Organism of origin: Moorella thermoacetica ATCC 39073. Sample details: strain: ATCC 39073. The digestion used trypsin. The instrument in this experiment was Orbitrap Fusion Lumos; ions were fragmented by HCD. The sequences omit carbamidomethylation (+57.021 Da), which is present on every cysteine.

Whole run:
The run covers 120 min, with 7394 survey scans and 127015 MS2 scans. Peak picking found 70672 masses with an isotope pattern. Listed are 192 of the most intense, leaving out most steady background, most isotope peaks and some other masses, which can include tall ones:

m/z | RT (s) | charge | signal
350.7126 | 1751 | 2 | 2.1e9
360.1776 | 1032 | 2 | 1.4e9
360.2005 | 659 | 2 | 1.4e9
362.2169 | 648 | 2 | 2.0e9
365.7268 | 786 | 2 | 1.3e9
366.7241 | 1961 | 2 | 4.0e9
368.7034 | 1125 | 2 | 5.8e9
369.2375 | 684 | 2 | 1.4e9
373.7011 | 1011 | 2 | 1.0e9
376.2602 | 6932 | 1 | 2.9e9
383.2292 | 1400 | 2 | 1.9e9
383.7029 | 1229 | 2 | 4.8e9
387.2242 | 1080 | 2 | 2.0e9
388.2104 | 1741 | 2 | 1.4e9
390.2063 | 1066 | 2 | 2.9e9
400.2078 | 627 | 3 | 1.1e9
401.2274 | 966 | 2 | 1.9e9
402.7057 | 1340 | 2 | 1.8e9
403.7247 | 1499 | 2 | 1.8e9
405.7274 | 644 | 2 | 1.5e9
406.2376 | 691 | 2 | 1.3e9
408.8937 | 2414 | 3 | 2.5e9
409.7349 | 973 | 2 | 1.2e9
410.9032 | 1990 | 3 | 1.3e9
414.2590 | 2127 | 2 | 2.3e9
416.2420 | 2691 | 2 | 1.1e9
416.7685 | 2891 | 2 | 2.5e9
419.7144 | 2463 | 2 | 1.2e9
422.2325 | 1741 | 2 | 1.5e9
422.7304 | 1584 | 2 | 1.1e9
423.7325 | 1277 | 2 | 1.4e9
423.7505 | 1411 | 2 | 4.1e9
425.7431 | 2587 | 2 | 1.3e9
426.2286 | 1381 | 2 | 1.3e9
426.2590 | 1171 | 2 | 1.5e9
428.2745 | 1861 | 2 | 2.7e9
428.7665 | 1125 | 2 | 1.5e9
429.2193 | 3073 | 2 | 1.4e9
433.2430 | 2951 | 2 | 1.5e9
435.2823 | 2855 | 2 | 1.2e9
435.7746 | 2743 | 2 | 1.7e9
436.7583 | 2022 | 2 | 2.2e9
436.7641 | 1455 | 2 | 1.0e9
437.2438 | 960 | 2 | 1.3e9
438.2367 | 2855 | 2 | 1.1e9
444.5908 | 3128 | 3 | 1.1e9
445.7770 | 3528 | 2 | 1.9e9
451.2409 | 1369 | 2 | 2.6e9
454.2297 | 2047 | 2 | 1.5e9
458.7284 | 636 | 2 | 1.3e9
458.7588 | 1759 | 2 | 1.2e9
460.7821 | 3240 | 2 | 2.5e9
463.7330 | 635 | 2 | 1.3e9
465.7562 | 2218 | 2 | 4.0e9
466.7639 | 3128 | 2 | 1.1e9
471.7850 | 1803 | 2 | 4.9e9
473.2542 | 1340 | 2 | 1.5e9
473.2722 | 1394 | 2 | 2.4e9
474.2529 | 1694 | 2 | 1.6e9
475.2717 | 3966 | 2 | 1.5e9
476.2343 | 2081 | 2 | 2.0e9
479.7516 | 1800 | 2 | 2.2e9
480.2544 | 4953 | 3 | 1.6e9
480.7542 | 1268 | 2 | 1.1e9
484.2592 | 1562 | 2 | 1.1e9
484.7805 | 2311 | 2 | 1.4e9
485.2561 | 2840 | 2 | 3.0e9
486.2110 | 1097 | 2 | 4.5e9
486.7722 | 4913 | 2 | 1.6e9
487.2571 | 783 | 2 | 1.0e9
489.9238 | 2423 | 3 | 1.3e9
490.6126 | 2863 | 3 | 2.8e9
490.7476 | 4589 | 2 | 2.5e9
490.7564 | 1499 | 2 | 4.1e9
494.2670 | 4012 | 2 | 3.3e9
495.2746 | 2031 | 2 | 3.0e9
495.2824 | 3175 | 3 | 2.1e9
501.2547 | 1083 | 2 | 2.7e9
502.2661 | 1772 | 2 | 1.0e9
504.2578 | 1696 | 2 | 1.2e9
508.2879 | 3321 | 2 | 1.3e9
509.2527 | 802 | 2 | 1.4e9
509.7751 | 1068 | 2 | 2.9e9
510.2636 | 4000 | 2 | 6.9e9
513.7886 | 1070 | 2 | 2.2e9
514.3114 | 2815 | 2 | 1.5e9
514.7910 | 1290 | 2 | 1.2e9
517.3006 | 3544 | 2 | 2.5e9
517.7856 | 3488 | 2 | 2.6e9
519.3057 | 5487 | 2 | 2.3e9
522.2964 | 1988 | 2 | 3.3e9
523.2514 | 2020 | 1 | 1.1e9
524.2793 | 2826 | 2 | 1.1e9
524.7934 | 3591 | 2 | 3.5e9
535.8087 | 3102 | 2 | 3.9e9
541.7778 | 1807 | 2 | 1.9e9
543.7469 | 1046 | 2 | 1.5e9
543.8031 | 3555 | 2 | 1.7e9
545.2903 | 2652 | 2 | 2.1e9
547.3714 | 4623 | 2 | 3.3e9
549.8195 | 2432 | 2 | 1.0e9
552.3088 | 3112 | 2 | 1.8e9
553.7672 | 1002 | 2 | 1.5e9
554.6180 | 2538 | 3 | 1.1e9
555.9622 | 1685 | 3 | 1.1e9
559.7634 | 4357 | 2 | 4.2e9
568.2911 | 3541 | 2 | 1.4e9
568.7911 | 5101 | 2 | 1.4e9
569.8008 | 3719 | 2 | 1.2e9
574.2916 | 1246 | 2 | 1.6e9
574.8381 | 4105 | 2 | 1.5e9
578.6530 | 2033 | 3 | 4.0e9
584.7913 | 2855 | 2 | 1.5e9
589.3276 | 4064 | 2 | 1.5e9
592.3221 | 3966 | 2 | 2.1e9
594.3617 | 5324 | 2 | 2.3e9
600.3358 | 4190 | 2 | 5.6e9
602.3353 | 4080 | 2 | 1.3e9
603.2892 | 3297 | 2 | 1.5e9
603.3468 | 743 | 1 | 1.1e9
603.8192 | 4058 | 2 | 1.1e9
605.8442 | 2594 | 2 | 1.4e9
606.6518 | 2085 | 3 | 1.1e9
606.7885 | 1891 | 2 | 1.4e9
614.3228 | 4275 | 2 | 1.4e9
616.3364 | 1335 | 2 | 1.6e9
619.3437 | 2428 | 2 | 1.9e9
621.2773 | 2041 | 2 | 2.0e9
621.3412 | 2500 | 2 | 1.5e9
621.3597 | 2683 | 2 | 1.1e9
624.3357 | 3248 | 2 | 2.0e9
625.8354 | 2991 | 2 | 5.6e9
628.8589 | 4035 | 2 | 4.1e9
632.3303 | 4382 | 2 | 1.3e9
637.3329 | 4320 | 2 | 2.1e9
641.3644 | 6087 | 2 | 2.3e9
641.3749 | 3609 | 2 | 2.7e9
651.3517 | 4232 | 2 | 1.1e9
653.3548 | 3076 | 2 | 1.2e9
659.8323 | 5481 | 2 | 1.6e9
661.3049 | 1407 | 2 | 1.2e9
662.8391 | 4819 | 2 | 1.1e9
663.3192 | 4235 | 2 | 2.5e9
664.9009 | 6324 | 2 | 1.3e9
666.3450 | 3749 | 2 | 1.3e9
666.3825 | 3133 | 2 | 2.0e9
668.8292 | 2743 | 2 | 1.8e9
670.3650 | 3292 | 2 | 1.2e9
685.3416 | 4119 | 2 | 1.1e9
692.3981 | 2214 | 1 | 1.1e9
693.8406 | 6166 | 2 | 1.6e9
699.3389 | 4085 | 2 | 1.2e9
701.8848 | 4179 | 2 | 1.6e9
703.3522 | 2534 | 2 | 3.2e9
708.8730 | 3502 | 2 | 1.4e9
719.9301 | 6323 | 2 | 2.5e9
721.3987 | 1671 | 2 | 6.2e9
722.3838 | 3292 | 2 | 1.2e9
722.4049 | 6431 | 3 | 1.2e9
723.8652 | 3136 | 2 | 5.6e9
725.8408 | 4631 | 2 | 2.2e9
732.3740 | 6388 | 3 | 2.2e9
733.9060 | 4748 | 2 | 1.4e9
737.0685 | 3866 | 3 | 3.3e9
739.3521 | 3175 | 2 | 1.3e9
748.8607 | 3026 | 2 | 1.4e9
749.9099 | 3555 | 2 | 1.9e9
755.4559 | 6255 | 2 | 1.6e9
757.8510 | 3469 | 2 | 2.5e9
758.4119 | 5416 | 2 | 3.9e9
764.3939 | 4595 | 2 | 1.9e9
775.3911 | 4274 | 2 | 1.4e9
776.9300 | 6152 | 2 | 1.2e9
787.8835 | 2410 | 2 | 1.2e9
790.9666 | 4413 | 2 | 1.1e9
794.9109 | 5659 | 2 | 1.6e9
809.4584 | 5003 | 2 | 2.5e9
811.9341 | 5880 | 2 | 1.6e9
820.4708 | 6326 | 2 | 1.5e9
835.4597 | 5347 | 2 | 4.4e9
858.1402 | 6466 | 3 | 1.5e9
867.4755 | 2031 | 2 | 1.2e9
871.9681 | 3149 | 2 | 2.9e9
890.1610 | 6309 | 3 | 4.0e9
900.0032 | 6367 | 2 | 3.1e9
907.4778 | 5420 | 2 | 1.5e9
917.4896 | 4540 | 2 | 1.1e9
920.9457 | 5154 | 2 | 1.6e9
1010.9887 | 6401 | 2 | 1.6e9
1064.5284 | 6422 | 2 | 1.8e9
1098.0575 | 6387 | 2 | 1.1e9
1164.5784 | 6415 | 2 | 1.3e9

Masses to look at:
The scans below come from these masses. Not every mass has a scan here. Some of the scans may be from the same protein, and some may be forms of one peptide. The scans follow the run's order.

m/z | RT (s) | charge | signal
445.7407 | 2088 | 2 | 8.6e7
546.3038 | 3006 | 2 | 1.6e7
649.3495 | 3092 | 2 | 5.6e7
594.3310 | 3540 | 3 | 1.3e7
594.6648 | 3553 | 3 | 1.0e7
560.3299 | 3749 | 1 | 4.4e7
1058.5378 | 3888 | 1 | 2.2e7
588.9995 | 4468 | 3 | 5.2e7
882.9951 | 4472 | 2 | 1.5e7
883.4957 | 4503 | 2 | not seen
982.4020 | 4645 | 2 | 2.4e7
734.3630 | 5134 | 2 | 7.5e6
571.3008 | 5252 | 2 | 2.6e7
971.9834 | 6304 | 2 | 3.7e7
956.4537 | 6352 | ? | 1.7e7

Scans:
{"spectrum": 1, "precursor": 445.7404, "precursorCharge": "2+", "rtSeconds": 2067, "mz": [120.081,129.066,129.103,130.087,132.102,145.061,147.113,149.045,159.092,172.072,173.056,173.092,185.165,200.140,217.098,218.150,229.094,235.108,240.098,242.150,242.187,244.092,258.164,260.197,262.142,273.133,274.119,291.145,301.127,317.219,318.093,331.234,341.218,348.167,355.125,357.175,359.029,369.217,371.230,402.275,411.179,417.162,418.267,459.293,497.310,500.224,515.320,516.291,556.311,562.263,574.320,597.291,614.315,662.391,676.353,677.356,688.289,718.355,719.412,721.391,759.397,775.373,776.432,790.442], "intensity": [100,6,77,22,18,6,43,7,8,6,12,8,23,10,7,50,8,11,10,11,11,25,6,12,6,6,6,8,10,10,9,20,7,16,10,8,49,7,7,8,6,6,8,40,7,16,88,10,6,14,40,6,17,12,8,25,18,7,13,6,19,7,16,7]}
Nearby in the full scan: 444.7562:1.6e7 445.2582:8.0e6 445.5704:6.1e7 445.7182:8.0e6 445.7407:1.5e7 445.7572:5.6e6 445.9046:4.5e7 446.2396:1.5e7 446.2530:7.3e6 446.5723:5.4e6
First choice: GGGGFPTGLK (99%)
Protein: NAD(P)-dependent iron-only hydrogenase diaphorase component flavoprotein (Moth_1718, Q2RHR9)
Fragment matches: imm(F) = 120.081, y1-H2O = 129.103, y1-NH3 = 130.087, y1 = 147.113, b3 = 172.072, b4 = 229.094, y5^2+ = 258.164, y2 = 260.197, y3 = 317.219, int. PTGL = 369.217, y4 = 418.267, y5-H2O = 497.310, y5 = 515.320, y6 = 662.391, y7 = 719.412, y8 = 776.432
Further peaks fit a co-eluting peptide: LKEQDFDGAIAK, charge 3, m/z 445.57; its peaks: y2 = 218.150, b2 = 242.187, y3 = 331.234, b3 = 371.230, y4 = 402.275, y5 = 459.293, y6 = 574.320, b5 = 614.315, y7 = 721.391

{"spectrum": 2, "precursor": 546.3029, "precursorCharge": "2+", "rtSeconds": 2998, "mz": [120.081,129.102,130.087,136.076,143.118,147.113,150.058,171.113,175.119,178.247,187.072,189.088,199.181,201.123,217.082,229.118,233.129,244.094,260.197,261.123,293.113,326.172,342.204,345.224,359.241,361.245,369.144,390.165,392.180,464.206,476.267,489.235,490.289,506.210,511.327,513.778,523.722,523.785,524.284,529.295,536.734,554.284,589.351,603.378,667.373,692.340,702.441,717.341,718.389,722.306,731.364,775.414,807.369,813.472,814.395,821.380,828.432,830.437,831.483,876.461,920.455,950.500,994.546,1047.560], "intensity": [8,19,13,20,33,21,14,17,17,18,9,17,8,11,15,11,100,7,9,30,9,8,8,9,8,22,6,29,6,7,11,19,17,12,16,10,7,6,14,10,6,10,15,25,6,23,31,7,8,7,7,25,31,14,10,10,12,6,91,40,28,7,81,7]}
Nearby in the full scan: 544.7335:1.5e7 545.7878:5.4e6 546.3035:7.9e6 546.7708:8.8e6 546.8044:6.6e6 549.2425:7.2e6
First choice: PYEVIETIK (99%)
Protein: NAD(P)-dependent iron-only hydrogenase diaphorase component flavoprotein (Moth_1718, Q2RHR9)
Fragment matches: y1-H2O = 129.102, y1-NH3 = 130.087, imm(Y) = 136.076, y1 = 147.113, int. EV-CO = 201.123, int. EV = 229.118, a2 = 233.129, y2 = 260.197, b2 = 261.123, int. YE = 293.113, int. EVI = 342.204, y3 = 361.245, b3 = 390.165, int. YEV = 392.180, b4 = 489.235, y4 = 490.289, y5 = 603.378, y6 = 702.441, b6 = 731.364, y7-H2O = 813.472, b7-H2O = 814.395, y7 = 831.483, y8 = 994.546

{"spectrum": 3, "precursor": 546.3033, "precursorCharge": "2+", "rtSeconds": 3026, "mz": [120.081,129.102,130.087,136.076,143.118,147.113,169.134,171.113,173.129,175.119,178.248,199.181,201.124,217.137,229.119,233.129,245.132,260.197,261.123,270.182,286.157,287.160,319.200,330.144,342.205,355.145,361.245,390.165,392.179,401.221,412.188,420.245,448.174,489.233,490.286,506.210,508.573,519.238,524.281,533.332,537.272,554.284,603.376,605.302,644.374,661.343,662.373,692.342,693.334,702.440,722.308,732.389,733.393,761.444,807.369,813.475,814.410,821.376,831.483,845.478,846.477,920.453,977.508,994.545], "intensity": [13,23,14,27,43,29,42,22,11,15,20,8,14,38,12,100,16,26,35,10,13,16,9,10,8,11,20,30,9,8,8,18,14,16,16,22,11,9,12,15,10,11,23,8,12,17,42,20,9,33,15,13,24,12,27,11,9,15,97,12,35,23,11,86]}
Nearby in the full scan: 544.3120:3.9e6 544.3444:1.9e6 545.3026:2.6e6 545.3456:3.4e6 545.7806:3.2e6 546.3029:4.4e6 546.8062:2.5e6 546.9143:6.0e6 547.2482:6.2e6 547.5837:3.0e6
The same precursor as scan 2 and at about the same time. Recurring here: that scan's y1, y2, y3, y4, y5, y6, y7 and y8.
First choice: PYEVIETIK (99%)
Protein: NAD(P)-dependent iron-only hydrogenase diaphorase component flavoprotein (Moth_1718, Q2RHR9)
Fragment matches: y1-H2O = 129.102, y1-NH3 = 130.087, imm(Y) = 136.076, y1 = 147.113, int. EV-CO = 201.124, int. EV = 229.119, a2 = 233.129, y2 = 260.197, b2 = 261.123, int. EVI = 342.205, y3 = 361.245, b3 = 390.165, int. YEV = 392.179, b4 = 489.233, y4 = 490.286, y5 = 603.376, y6 = 702.440, y7-H2O = 813.475, y7 = 831.483, y8 = 994.545

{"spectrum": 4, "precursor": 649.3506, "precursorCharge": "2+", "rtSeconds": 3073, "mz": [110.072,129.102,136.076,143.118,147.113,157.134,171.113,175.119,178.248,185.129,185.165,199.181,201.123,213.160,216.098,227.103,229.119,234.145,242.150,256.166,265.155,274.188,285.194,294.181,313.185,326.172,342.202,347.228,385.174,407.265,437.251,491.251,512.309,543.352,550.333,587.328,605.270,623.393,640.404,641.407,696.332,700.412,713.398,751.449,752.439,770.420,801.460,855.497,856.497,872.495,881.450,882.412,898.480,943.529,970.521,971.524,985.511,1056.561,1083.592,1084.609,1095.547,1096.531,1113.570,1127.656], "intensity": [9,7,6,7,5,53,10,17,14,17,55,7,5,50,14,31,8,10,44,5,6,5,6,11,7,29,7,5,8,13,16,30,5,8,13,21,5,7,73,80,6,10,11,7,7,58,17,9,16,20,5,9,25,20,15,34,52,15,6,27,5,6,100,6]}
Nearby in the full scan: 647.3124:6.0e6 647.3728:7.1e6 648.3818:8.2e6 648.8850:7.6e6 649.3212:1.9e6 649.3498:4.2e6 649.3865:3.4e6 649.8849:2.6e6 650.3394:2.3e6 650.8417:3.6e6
First choice: AIGASQGYIYVR (99%)
Protein: NAD(P)-dependent iron-only hydrogenase diaphorase component flavoprotein (Moth_1718, Q2RHR9)
Fragment matches: imm(Y) = 136.076, a2 = 157.134, y1 = 175.119, b2 = 185.129, int. GAS = 216.098, b3 = 242.150, y2 = 274.188, a4 = 285.194, b4 = 313.185, y3 = 437.251, y4 = 550.333, y5 = 713.398, y6 = 770.420, y7-NH3 = 881.450, y7 = 898.480, y8 = 985.511, y10 = 1113.570

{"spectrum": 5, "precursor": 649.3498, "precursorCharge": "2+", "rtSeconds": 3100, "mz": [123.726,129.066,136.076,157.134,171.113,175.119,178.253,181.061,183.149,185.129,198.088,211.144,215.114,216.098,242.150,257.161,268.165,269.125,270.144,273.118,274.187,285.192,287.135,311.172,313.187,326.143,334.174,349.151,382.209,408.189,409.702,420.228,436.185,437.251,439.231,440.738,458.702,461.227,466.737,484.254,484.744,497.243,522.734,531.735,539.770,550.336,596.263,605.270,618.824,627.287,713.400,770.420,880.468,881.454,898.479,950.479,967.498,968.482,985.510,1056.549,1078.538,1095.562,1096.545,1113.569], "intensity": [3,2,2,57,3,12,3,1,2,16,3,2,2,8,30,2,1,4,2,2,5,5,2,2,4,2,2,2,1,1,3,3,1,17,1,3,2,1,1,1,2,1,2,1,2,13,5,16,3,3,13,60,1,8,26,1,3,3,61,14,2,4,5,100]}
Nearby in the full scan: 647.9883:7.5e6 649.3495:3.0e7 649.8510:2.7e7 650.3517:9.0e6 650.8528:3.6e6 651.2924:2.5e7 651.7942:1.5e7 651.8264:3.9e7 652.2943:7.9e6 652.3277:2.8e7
Same precursor as scan 4 and at about the same time. The peaks in common include that scan's y2, y3, y4, y5, y6, y7, y8 and y10.
First choice: AIGASQGYIYVR (99%)
Protein: NAD(P)-dependent iron-only hydrogenase diaphorase component flavoprotein (Moth_1718, Q2RHR9)
Fragment matches: int. GA = 129.066, imm(Y) = 136.076, a2 = 157.134, int. IG = 171.113, y1 = 175.119, b2 = 185.129, int. SQ-H2O = 198.088, int. SQ = 216.098, b3 = 242.150, y2-NH3 = 257.161, int. ASQ-H2O = 269.125, int. SQG = 273.118, y2 = 274.187, a4 = 285.192, int. ASQ = 287.135, b4 = 313.187, int. GYI = 334.174, int. QGY = 349.151, b5-H2O = 382.209, y3-NH3 = 420.228, int. SQGY = 436.185, y3 = 437.251, y8-H2O^2+ = 484.254, y8-NH3^2+ = 484.744, int. GYIY = 497.243, y4 = 550.336, y5 = 713.400, y6 = 770.420, y7-NH3 = 881.454, y7 = 898.479, y8-H2O = 967.498, y8-NH3 = 968.482, y8 = 985.510, y9 = 1056.549, y10-H2O = 1095.562, y10-NH3 = 1096.545, y10 = 1113.569

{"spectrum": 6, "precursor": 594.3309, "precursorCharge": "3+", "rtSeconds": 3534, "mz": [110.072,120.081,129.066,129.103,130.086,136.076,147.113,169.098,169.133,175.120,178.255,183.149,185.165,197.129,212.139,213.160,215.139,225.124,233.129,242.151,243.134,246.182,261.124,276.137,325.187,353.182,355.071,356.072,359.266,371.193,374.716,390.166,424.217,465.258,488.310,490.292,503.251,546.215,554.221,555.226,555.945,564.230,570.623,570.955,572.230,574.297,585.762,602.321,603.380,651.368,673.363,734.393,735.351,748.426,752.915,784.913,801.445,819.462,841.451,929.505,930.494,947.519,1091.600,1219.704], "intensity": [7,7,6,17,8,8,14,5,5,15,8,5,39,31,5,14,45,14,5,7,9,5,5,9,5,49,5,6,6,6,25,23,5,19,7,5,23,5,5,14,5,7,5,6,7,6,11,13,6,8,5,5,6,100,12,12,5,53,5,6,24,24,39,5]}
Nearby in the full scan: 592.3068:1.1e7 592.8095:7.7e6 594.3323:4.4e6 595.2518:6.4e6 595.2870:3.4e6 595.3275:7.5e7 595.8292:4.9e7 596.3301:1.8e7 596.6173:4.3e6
Compared with scan 3, this peptide measures about 689.38 Da heavier. Recurring here: scan 3's y1, y4 and y5.
First choice: VLTTM(+15.99)KPYEVIETIK (99%)
Protein: NAD(P)-dependent iron-only hydrogenase diaphorase component flavoprotein (Moth_1718, Q2RHR9)
Fragment matches: y1-H2O = 129.103, y1-NH3 = 130.086, imm(Y) = 136.076, y1 = 147.113, a2 = 185.165, b2 = 213.160, y4 = 490.292, y5 = 603.380, b6-NH3 = 673.363, y12^2+ = 734.393, y13-CH4SO^2+ = 752.915, y13^2+ = 784.913, y14^2+ = 841.451, y9 = 1091.600, y10 = 1219.704
Further peaks fit a co-eluting peptide: EIQAPYELVK, charge 2, m/z 595.33; its peaks: b2 = 243.134, y2 = 246.182, y3 = 359.266, b3 = 371.193, y4 = 488.310, y5 = 651.368, y6 = 748.426, y7 = 819.462, y8 = 947.519

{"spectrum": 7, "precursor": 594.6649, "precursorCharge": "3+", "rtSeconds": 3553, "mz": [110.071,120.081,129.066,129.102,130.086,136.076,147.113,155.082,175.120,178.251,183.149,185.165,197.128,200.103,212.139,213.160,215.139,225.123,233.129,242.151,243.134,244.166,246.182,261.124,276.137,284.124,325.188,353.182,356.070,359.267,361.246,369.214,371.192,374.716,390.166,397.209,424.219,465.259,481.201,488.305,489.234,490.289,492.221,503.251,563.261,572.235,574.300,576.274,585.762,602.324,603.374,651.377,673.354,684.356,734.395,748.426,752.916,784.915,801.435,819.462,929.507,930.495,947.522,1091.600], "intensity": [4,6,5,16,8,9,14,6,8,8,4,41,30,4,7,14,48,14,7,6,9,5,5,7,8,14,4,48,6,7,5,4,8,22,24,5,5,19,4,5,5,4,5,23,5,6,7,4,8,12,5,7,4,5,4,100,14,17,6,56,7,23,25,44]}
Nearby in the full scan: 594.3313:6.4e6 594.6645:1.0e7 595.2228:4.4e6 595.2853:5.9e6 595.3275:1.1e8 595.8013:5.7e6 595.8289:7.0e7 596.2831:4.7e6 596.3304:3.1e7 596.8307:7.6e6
First choice: VLTTM(+15.99)KPYEVIETIK via the M+1 peak (99%)
Protein: NAD(P)-dependent iron-only hydrogenase diaphorase component flavoprotein (Moth_1718, Q2RHR9)
Fragment matches: y1-H2O = 129.102, y1-NH3 = 130.086, imm(Y) = 136.076, y1 = 147.113, a2 = 185.165, b2 = 213.160, y3 = 361.246, y4 = 490.289, y5 = 603.374, b6-NH3 = 673.354, y12^2+ = 734.395, y13-CH4SO^2+ = 752.916, y13^2+ = 784.915, y9 = 1091.600

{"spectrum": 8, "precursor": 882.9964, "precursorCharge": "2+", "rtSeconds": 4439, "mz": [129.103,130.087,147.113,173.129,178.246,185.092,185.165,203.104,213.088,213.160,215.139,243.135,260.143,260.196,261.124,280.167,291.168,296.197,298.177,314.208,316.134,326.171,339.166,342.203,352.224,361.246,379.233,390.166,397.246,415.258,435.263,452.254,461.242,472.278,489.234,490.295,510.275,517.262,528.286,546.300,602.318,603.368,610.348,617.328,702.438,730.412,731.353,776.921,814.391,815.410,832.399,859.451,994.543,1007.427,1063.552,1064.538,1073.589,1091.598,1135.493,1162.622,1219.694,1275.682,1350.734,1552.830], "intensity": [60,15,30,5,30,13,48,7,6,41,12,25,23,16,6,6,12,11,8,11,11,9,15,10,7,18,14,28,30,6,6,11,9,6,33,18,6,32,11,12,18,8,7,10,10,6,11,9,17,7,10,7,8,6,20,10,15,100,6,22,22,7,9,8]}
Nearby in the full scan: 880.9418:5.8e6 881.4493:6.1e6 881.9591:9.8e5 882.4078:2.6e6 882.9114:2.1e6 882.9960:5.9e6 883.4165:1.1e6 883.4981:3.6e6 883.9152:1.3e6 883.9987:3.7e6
Against scan 6, this peptide measures about 15.99 Da lighter. Shared peaks include that scan's b2, y1, y4, y5, y9 and y10. Moved by the same mass, divided by the ion's charge: scan 6's y13^2+ to 776.921.
First choice: VLTTMKPYEVIETIK (99%)
Protein: NAD(P)-dependent iron-only hydrogenase diaphorase component flavoprotein (Moth_1718, Q2RHR9)
Fragment matches: y1-H2O = 129.103, y1-NH3 = 130.087, y1 = 147.113, int. TT-H2O = 185.092, a2 = 185.165, int. TT = 203.104, b2 = 213.160, int. LT = 215.139, int. IE = 243.135, int. MK = 260.143, y2 = 260.196, int. PY = 261.124, b3-H2O = 296.197, b3 = 314.208, int. EVI = 342.203, y3 = 361.246, int. PYE = 390.166, b4-H2O = 397.246, b4 = 415.258, y4-H2O = 472.278, int. PYEV = 489.234, y4 = 490.295, b5-H2O = 528.286, b5 = 546.300, int. PYEVI = 602.318, y5 = 603.368, y10^2+ = 610.348, y6 = 702.438, y13^2+ = 776.921, y8 = 994.543, b9 = 1063.552, y9-H2O = 1073.589, y9 = 1091.598, b10 = 1162.622, y10 = 1219.694, b11 = 1275.682, y11 = 1350.734, y13 = 1552.830

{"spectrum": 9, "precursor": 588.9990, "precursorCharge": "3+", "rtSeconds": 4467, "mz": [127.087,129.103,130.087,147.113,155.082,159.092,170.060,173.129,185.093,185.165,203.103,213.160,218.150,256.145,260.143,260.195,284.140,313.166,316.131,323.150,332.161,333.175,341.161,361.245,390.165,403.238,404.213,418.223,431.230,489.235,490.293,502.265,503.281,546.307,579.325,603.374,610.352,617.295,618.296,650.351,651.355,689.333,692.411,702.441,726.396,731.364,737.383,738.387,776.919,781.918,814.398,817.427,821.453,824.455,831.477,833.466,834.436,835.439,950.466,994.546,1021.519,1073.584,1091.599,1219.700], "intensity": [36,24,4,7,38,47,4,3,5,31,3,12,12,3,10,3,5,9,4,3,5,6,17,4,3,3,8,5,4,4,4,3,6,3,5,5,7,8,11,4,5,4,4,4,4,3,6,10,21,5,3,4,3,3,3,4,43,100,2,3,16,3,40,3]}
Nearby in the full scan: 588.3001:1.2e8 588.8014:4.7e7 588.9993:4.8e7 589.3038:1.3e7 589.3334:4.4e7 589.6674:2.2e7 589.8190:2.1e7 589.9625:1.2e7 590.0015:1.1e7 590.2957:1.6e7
Same neutral mass as scan 8, in a different charge state and at about the same time. The peaks in common include scan 8's y4, y5, y6, y8, y9, y10, y10^2+ and y13^2+.
First choice: VLTTMKPYEVIETIK (99%)
Protein: NAD(P)-dependent iron-only hydrogenase diaphorase component flavoprotein (Moth_1718, Q2RHR9)
Fragment matches: y1-H2O = 129.103, y1-NH3 = 130.087, y1 = 147.113, a2 = 185.165, b2 = 213.160, y2 = 260.195, y3 = 361.245, int. PYE = 390.165, int. PYEV = 489.235, y4 = 490.293, y9^2+ = 546.307, y5 = 603.374, y10^2+ = 610.352, y6 = 702.441, y12^2+ = 726.396, int. PYEVIE = 731.364, y13^2+ = 776.919, y14-H2O^2+ = 824.455, y7 = 831.477, y14^2+ = 833.466, y8 = 994.546, y9-H2O = 1073.584, y9 = 1091.599, y10 = 1219.700
Further peaks fit a co-eluting peptide: GPWPSFVADAK, charge 2, m/z 587.80; its peaks: b2 = 155.082, y2 = 218.150, y3 = 333.175, b3 = 341.161, y4 = 404.213, y5 = 503.281, y6 = 650.351, y7 = 737.383, y8 = 834.436

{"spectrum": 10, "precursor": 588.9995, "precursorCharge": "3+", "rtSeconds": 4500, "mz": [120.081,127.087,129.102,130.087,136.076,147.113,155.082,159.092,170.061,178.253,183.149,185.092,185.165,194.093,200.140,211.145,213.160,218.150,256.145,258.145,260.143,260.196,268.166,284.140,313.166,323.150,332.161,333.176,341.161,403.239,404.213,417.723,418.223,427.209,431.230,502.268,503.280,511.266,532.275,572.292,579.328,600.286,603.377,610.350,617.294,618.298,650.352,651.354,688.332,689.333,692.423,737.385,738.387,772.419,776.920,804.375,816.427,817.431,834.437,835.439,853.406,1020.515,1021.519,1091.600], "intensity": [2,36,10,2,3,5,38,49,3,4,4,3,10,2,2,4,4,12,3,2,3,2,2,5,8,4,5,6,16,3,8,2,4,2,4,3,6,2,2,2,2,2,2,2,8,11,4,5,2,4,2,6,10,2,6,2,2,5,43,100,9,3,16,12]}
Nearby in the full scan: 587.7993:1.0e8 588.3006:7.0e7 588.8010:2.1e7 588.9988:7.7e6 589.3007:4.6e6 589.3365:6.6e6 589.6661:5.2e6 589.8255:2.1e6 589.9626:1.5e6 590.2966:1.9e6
Same precursor as scan 9. Recurring here: that scan's b2, y1, y2, y5, y9, y10^2+ and y13^2+.
First choice: VLTTMKPYEVIETIK (90%)
Protein: NAD(P)-dependent iron-only hydrogenase diaphorase component flavoprotein (Moth_1718, Q2RHR9)
Fragment matches: y1-H2O = 129.102, y1-NH3 = 130.087, imm(Y) = 136.076, y1 = 147.113, a2 = 185.165, b2 = 213.160, y2 = 260.196, b9^2+ = 532.275, y5 = 603.377, y10^2+ = 610.350, y13^2+ = 776.920, y9 = 1091.600
Further peaks fit a co-eluting peptide: GPWPSFVADAK, charge 2, m/z 587.80; its peaks: b2 = 155.082, y2 = 218.150, y3 = 333.176, b3 = 341.161, y4 = 404.213, y5 = 503.280, y6 = 650.352, y7 = 737.385, y8 = 834.437, y9 = 1020.515

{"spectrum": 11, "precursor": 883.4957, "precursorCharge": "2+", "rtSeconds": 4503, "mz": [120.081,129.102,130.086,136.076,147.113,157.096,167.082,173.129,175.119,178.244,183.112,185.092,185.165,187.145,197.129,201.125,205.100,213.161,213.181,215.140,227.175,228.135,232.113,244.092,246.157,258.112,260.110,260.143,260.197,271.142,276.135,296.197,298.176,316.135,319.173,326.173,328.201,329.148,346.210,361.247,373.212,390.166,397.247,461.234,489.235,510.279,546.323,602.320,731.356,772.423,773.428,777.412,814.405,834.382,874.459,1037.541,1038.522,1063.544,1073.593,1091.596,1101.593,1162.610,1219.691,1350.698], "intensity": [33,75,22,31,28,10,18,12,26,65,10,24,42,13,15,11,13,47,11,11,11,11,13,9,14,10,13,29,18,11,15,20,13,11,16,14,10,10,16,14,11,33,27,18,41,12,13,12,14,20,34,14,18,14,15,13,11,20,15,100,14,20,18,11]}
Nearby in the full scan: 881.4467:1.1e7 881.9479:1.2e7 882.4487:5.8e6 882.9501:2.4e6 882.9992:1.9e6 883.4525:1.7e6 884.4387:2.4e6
First choice: VLTTMKPYEVIETIK via the M+1 peak (99%)
Protein: NAD(P)-dependent iron-only hydrogenase diaphorase component flavoprotein (Moth_1718, Q2RHR9)
Fragment matches: y1-H2O = 129.102, y1-NH3 = 130.086, imm(Y) = 136.076, y1 = 147.113, a2 = 185.165, b2 = 213.161, y2 = 260.197, b3-H2O = 296.197, y3 = 361.247, int. PYE = 390.166, b4-H2O = 397.247, int. PYEV = 489.235, int. PYEVI = 602.320, int. PYEVIE = 731.356, b9 = 1063.544, y9-H2O = 1073.593, y9 = 1091.596, b10 = 1162.610, y10 = 1219.691

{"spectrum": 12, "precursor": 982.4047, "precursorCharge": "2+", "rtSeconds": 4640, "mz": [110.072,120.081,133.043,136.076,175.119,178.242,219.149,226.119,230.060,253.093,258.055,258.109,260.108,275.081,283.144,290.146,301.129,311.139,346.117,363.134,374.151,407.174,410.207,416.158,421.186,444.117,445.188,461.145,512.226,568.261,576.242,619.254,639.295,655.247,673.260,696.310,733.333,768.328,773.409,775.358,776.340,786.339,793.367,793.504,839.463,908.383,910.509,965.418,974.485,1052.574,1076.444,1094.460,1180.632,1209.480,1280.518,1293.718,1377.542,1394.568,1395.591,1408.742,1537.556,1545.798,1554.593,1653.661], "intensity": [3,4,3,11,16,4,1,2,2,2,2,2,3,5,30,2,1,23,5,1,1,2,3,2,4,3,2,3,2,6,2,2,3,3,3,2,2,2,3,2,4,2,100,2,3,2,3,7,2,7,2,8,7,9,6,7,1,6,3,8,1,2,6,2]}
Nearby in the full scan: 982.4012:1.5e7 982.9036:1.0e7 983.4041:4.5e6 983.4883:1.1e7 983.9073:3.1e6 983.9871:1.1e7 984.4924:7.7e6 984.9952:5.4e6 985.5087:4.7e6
First choice: YFVCNADEGDPGAFMDR (99%)
Protein: NAD(P)-dependent iron-only hydrogenase diaphorase component flavoprotein (Moth_1718, Q2RHR9)
Fragment matches: imm(F) = 120.081, imm(C(cam)) = 133.043, imm(Y) = 136.076, y1 = 175.119, int. PGA = 226.119, int. VC = 260.108, int. CN = 275.081, a2 = 283.144, y2 = 290.146, b2 = 311.139, int. CNA = 346.117, int. VCN = 374.151, int. FVC = 407.174, b3 = 410.207, y3 = 421.186, int. VCNA = 445.188, int. CNAD = 461.145, y4 = 568.261, int. PGAFMD = 619.254, y5 = 639.295, y6 = 696.310, y7-H2O = 775.358, y7-NH3 = 776.340, y7 = 793.367, y8 = 908.383, y9 = 965.418, y10-H2O = 1076.444, y10 = 1094.460, y11 = 1209.480, y12 = 1280.518, y13-NH3 = 1377.542, y13 = 1394.568, y14-NH3 = 1537.556, y14 = 1554.593, y15 = 1653.661

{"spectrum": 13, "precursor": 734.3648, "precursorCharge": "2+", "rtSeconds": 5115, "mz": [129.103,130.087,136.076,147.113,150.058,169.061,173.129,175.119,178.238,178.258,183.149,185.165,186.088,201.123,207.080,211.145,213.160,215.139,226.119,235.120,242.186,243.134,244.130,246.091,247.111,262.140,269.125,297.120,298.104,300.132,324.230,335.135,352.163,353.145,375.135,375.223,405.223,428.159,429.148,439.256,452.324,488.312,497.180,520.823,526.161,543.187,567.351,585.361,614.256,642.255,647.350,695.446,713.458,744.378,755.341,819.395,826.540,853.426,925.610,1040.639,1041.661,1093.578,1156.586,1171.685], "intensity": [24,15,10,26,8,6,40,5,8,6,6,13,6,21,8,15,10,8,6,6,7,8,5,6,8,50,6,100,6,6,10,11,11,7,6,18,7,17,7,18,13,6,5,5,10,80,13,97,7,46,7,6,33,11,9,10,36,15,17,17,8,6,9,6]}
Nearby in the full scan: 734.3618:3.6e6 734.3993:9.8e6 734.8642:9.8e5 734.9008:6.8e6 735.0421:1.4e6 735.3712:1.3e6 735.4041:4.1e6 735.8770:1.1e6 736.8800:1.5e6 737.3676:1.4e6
First choice: none found

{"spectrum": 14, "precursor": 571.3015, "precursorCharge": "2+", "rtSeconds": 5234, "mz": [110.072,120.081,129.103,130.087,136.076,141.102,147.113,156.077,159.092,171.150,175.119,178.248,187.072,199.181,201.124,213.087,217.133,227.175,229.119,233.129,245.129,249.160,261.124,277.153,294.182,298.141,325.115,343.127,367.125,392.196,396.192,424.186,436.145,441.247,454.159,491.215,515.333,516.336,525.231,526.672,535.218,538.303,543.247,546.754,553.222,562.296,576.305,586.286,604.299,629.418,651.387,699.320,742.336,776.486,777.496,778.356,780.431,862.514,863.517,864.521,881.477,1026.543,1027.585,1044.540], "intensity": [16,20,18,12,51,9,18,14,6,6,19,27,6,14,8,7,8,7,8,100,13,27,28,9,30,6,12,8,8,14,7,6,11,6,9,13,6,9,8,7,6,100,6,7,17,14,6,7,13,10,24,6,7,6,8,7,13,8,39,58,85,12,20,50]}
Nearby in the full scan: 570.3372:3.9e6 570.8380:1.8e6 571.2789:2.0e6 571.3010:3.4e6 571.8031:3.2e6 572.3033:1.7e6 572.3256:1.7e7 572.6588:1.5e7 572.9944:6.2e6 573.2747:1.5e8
First choice: PYTELPFFK (99%)
Protein: NAD(P)-dependent iron-only hydrogenase diaphorase component flavoprotein (Moth_1718, Q2RHR9)
Fragment matches: imm(F) = 120.081, y1-H2O = 129.103, y1-NH3 = 130.087, imm(Y) = 136.076, y1 = 147.113, int. PF-CO = 217.133, a2 = 233.129, int. PF = 245.129, b2 = 261.124, y2-NH3 = 277.153, y2 = 294.182, int. PFF = 392.196, y3 = 441.247, b4 = 491.215, y4 = 538.303, parent-H2O^2+ = 562.296, a5 = 576.305, b5-H2O = 586.286, b5 = 604.299, y5 = 651.387, y6 = 780.431, y7 = 881.477, y8 = 1044.540

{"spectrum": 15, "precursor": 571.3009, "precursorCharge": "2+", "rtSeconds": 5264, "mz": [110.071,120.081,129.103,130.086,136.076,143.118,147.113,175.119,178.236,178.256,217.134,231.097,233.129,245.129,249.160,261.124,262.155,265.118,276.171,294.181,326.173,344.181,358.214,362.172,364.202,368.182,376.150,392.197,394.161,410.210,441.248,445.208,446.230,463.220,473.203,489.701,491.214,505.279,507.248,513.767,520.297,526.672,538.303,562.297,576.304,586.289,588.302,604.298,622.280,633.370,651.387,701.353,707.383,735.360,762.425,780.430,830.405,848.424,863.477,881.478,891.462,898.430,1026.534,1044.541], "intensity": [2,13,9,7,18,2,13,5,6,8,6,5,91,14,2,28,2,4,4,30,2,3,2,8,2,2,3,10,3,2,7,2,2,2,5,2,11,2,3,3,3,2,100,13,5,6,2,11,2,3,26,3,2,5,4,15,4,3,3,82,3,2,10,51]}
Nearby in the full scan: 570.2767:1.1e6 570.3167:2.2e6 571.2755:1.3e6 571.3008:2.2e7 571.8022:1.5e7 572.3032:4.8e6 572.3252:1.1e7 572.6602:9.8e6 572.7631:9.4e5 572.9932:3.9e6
Same precursor as scan 14 and at about the same time. The peaks in common include that scan's y1, y2, y3, y4, y5, y6, y7 and y8.
First choice: PYTELPFFK (99%)
Protein: NAD(P)-dependent iron-only hydrogenase diaphorase component flavoprotein (Moth_1718, Q2RHR9)
Fragment matches: imm(F) = 120.081, y1-H2O = 129.103, y1-NH3 = 130.086, imm(Y) = 136.076, y1 = 147.113, int. PF-CO = 217.134, int. TE = 231.097, a2 = 233.129, int. PF = 245.129, b2 = 261.124, int. YT = 265.118, y2-H2O = 276.171, y2 = 294.181, int. TEL-H2O = 326.173, int. TEL = 344.181, int. LPF = 358.214, b3 = 362.172, int. YTE-H2O = 376.150, int. PFF = 392.197, int. YTE = 394.161, y3 = 441.248, a4 = 463.220, b4-H2O = 473.203, b4 = 491.214, int. LPFF = 505.279, int. YTEL = 507.248, y8-H2O^2+ = 513.767, y4 = 538.303, parent-H2O^2+ = 562.297, a5 = 576.304, b5-H2O = 586.289, b5 = 604.298, y5 = 651.387, b6 = 701.353, y6-H2O = 762.425, y6 = 780.430, b7-H2O = 830.405, b7 = 848.424, y7 = 881.478, y8-H2O = 1026.534, y8 = 1044.541

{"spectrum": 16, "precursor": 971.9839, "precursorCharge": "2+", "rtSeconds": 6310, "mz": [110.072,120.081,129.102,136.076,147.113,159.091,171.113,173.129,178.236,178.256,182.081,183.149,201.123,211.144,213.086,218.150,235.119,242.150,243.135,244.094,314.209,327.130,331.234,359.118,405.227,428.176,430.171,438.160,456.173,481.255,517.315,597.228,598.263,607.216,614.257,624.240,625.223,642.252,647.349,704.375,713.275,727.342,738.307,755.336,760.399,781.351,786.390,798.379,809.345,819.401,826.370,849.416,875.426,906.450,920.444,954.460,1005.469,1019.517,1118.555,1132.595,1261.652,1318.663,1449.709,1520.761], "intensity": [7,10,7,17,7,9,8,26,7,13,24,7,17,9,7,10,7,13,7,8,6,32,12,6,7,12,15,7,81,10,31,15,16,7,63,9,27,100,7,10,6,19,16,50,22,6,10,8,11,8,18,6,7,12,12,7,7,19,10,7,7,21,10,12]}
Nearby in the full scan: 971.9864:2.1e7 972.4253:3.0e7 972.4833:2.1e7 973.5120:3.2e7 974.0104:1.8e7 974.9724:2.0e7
First choice: SILEGDPHAVLEGMAIGAY (99%)
Protein: NAD(P)-dependent iron-only hydrogenase diaphorase component flavoprotein (Moth_1718, Q2RHR9)
Fragment matches: imm(H) = 110.072, imm(Y) = 136.076, a2 = 173.129, y1 = 182.081, b2 = 201.123, int. AIG = 242.150, b3 = 314.209, int. PHAV = 405.227, int. PHAVLE = 647.349, b8 = 849.416, y9-H2O = 906.450, b9 = 920.444, b10 = 1019.517, b11 = 1132.595, b12 = 1261.652, b13 = 1318.663, b14 = 1449.709, b15 = 1520.761

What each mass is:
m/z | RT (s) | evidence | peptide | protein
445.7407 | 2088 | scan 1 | GGGGFPTGLK | NAD(P)-dependent iron-only hydrogenase diaphorase component flavoprotein (Q2RHR9)
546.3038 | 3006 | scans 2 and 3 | PYEVIETIK | NAD(P)-dependent iron-only hydrogenase diaphorase component flavoprotein (Q2RHR9)
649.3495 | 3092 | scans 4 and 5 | AIGASQGYIYVR | NAD(P)-dependent iron-only hydrogenase diaphorase component flavoprotein (Q2RHR9)
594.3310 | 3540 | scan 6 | VLTTM(+15.99)KPYEVIETIK | NAD(P)-dependent iron-only hydrogenase diaphorase component flavoprotein (Q2RHR9)
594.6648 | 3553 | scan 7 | VLTTM(+15.99)KPYEVIETIK via the M+1 peak | NAD(P)-dependent iron-only hydrogenase diaphorase component flavoprotein (Q2RHR9)
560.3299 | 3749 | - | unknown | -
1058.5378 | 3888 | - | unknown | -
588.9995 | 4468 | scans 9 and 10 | VLTTMKPYEVIETIK | NAD(P)-dependent iron-only hydrogenase diaphorase component flavoprotein (Q2RHR9)
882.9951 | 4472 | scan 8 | VLTTMKPYEVIETIK | NAD(P)-dependent iron-only hydrogenase diaphorase component flavoprotein (Q2RHR9)
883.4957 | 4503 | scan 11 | VLTTMKPYEVIETIK via the M+1 peak | NAD(P)-dependent iron-only hydrogenase diaphorase component flavoprotein (Q2RHR9)
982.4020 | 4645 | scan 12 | YFVCNADEGDPGAFMDR | NAD(P)-dependent iron-only hydrogenase diaphorase component flavoprotein (Q2RHR9)
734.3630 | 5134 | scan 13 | unknown | -
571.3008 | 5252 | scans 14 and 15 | PYTELPFFK | NAD(P)-dependent iron-only hydrogenase diaphorase component flavoprotein (Q2RHR9)
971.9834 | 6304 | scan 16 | SILEGDPHAVLEGMAIGAY | NAD(P)-dependent iron-only hydrogenase diaphorase component flavoprotein (Q2RHR9)
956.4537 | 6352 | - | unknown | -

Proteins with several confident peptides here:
- Scans 1, 2, 3, 4, 5, 6, 7, 8, 9, 10, 11, 12, 14, 15 and 16: 7 peptides of NAD(P)-dependent iron-only hydrogenase diaphorase component flavoprotein (Moth_1718, Q2RHR9). These scans cover residues 127-135, 168-182, 190-199 and 212-259 of its 619 residues.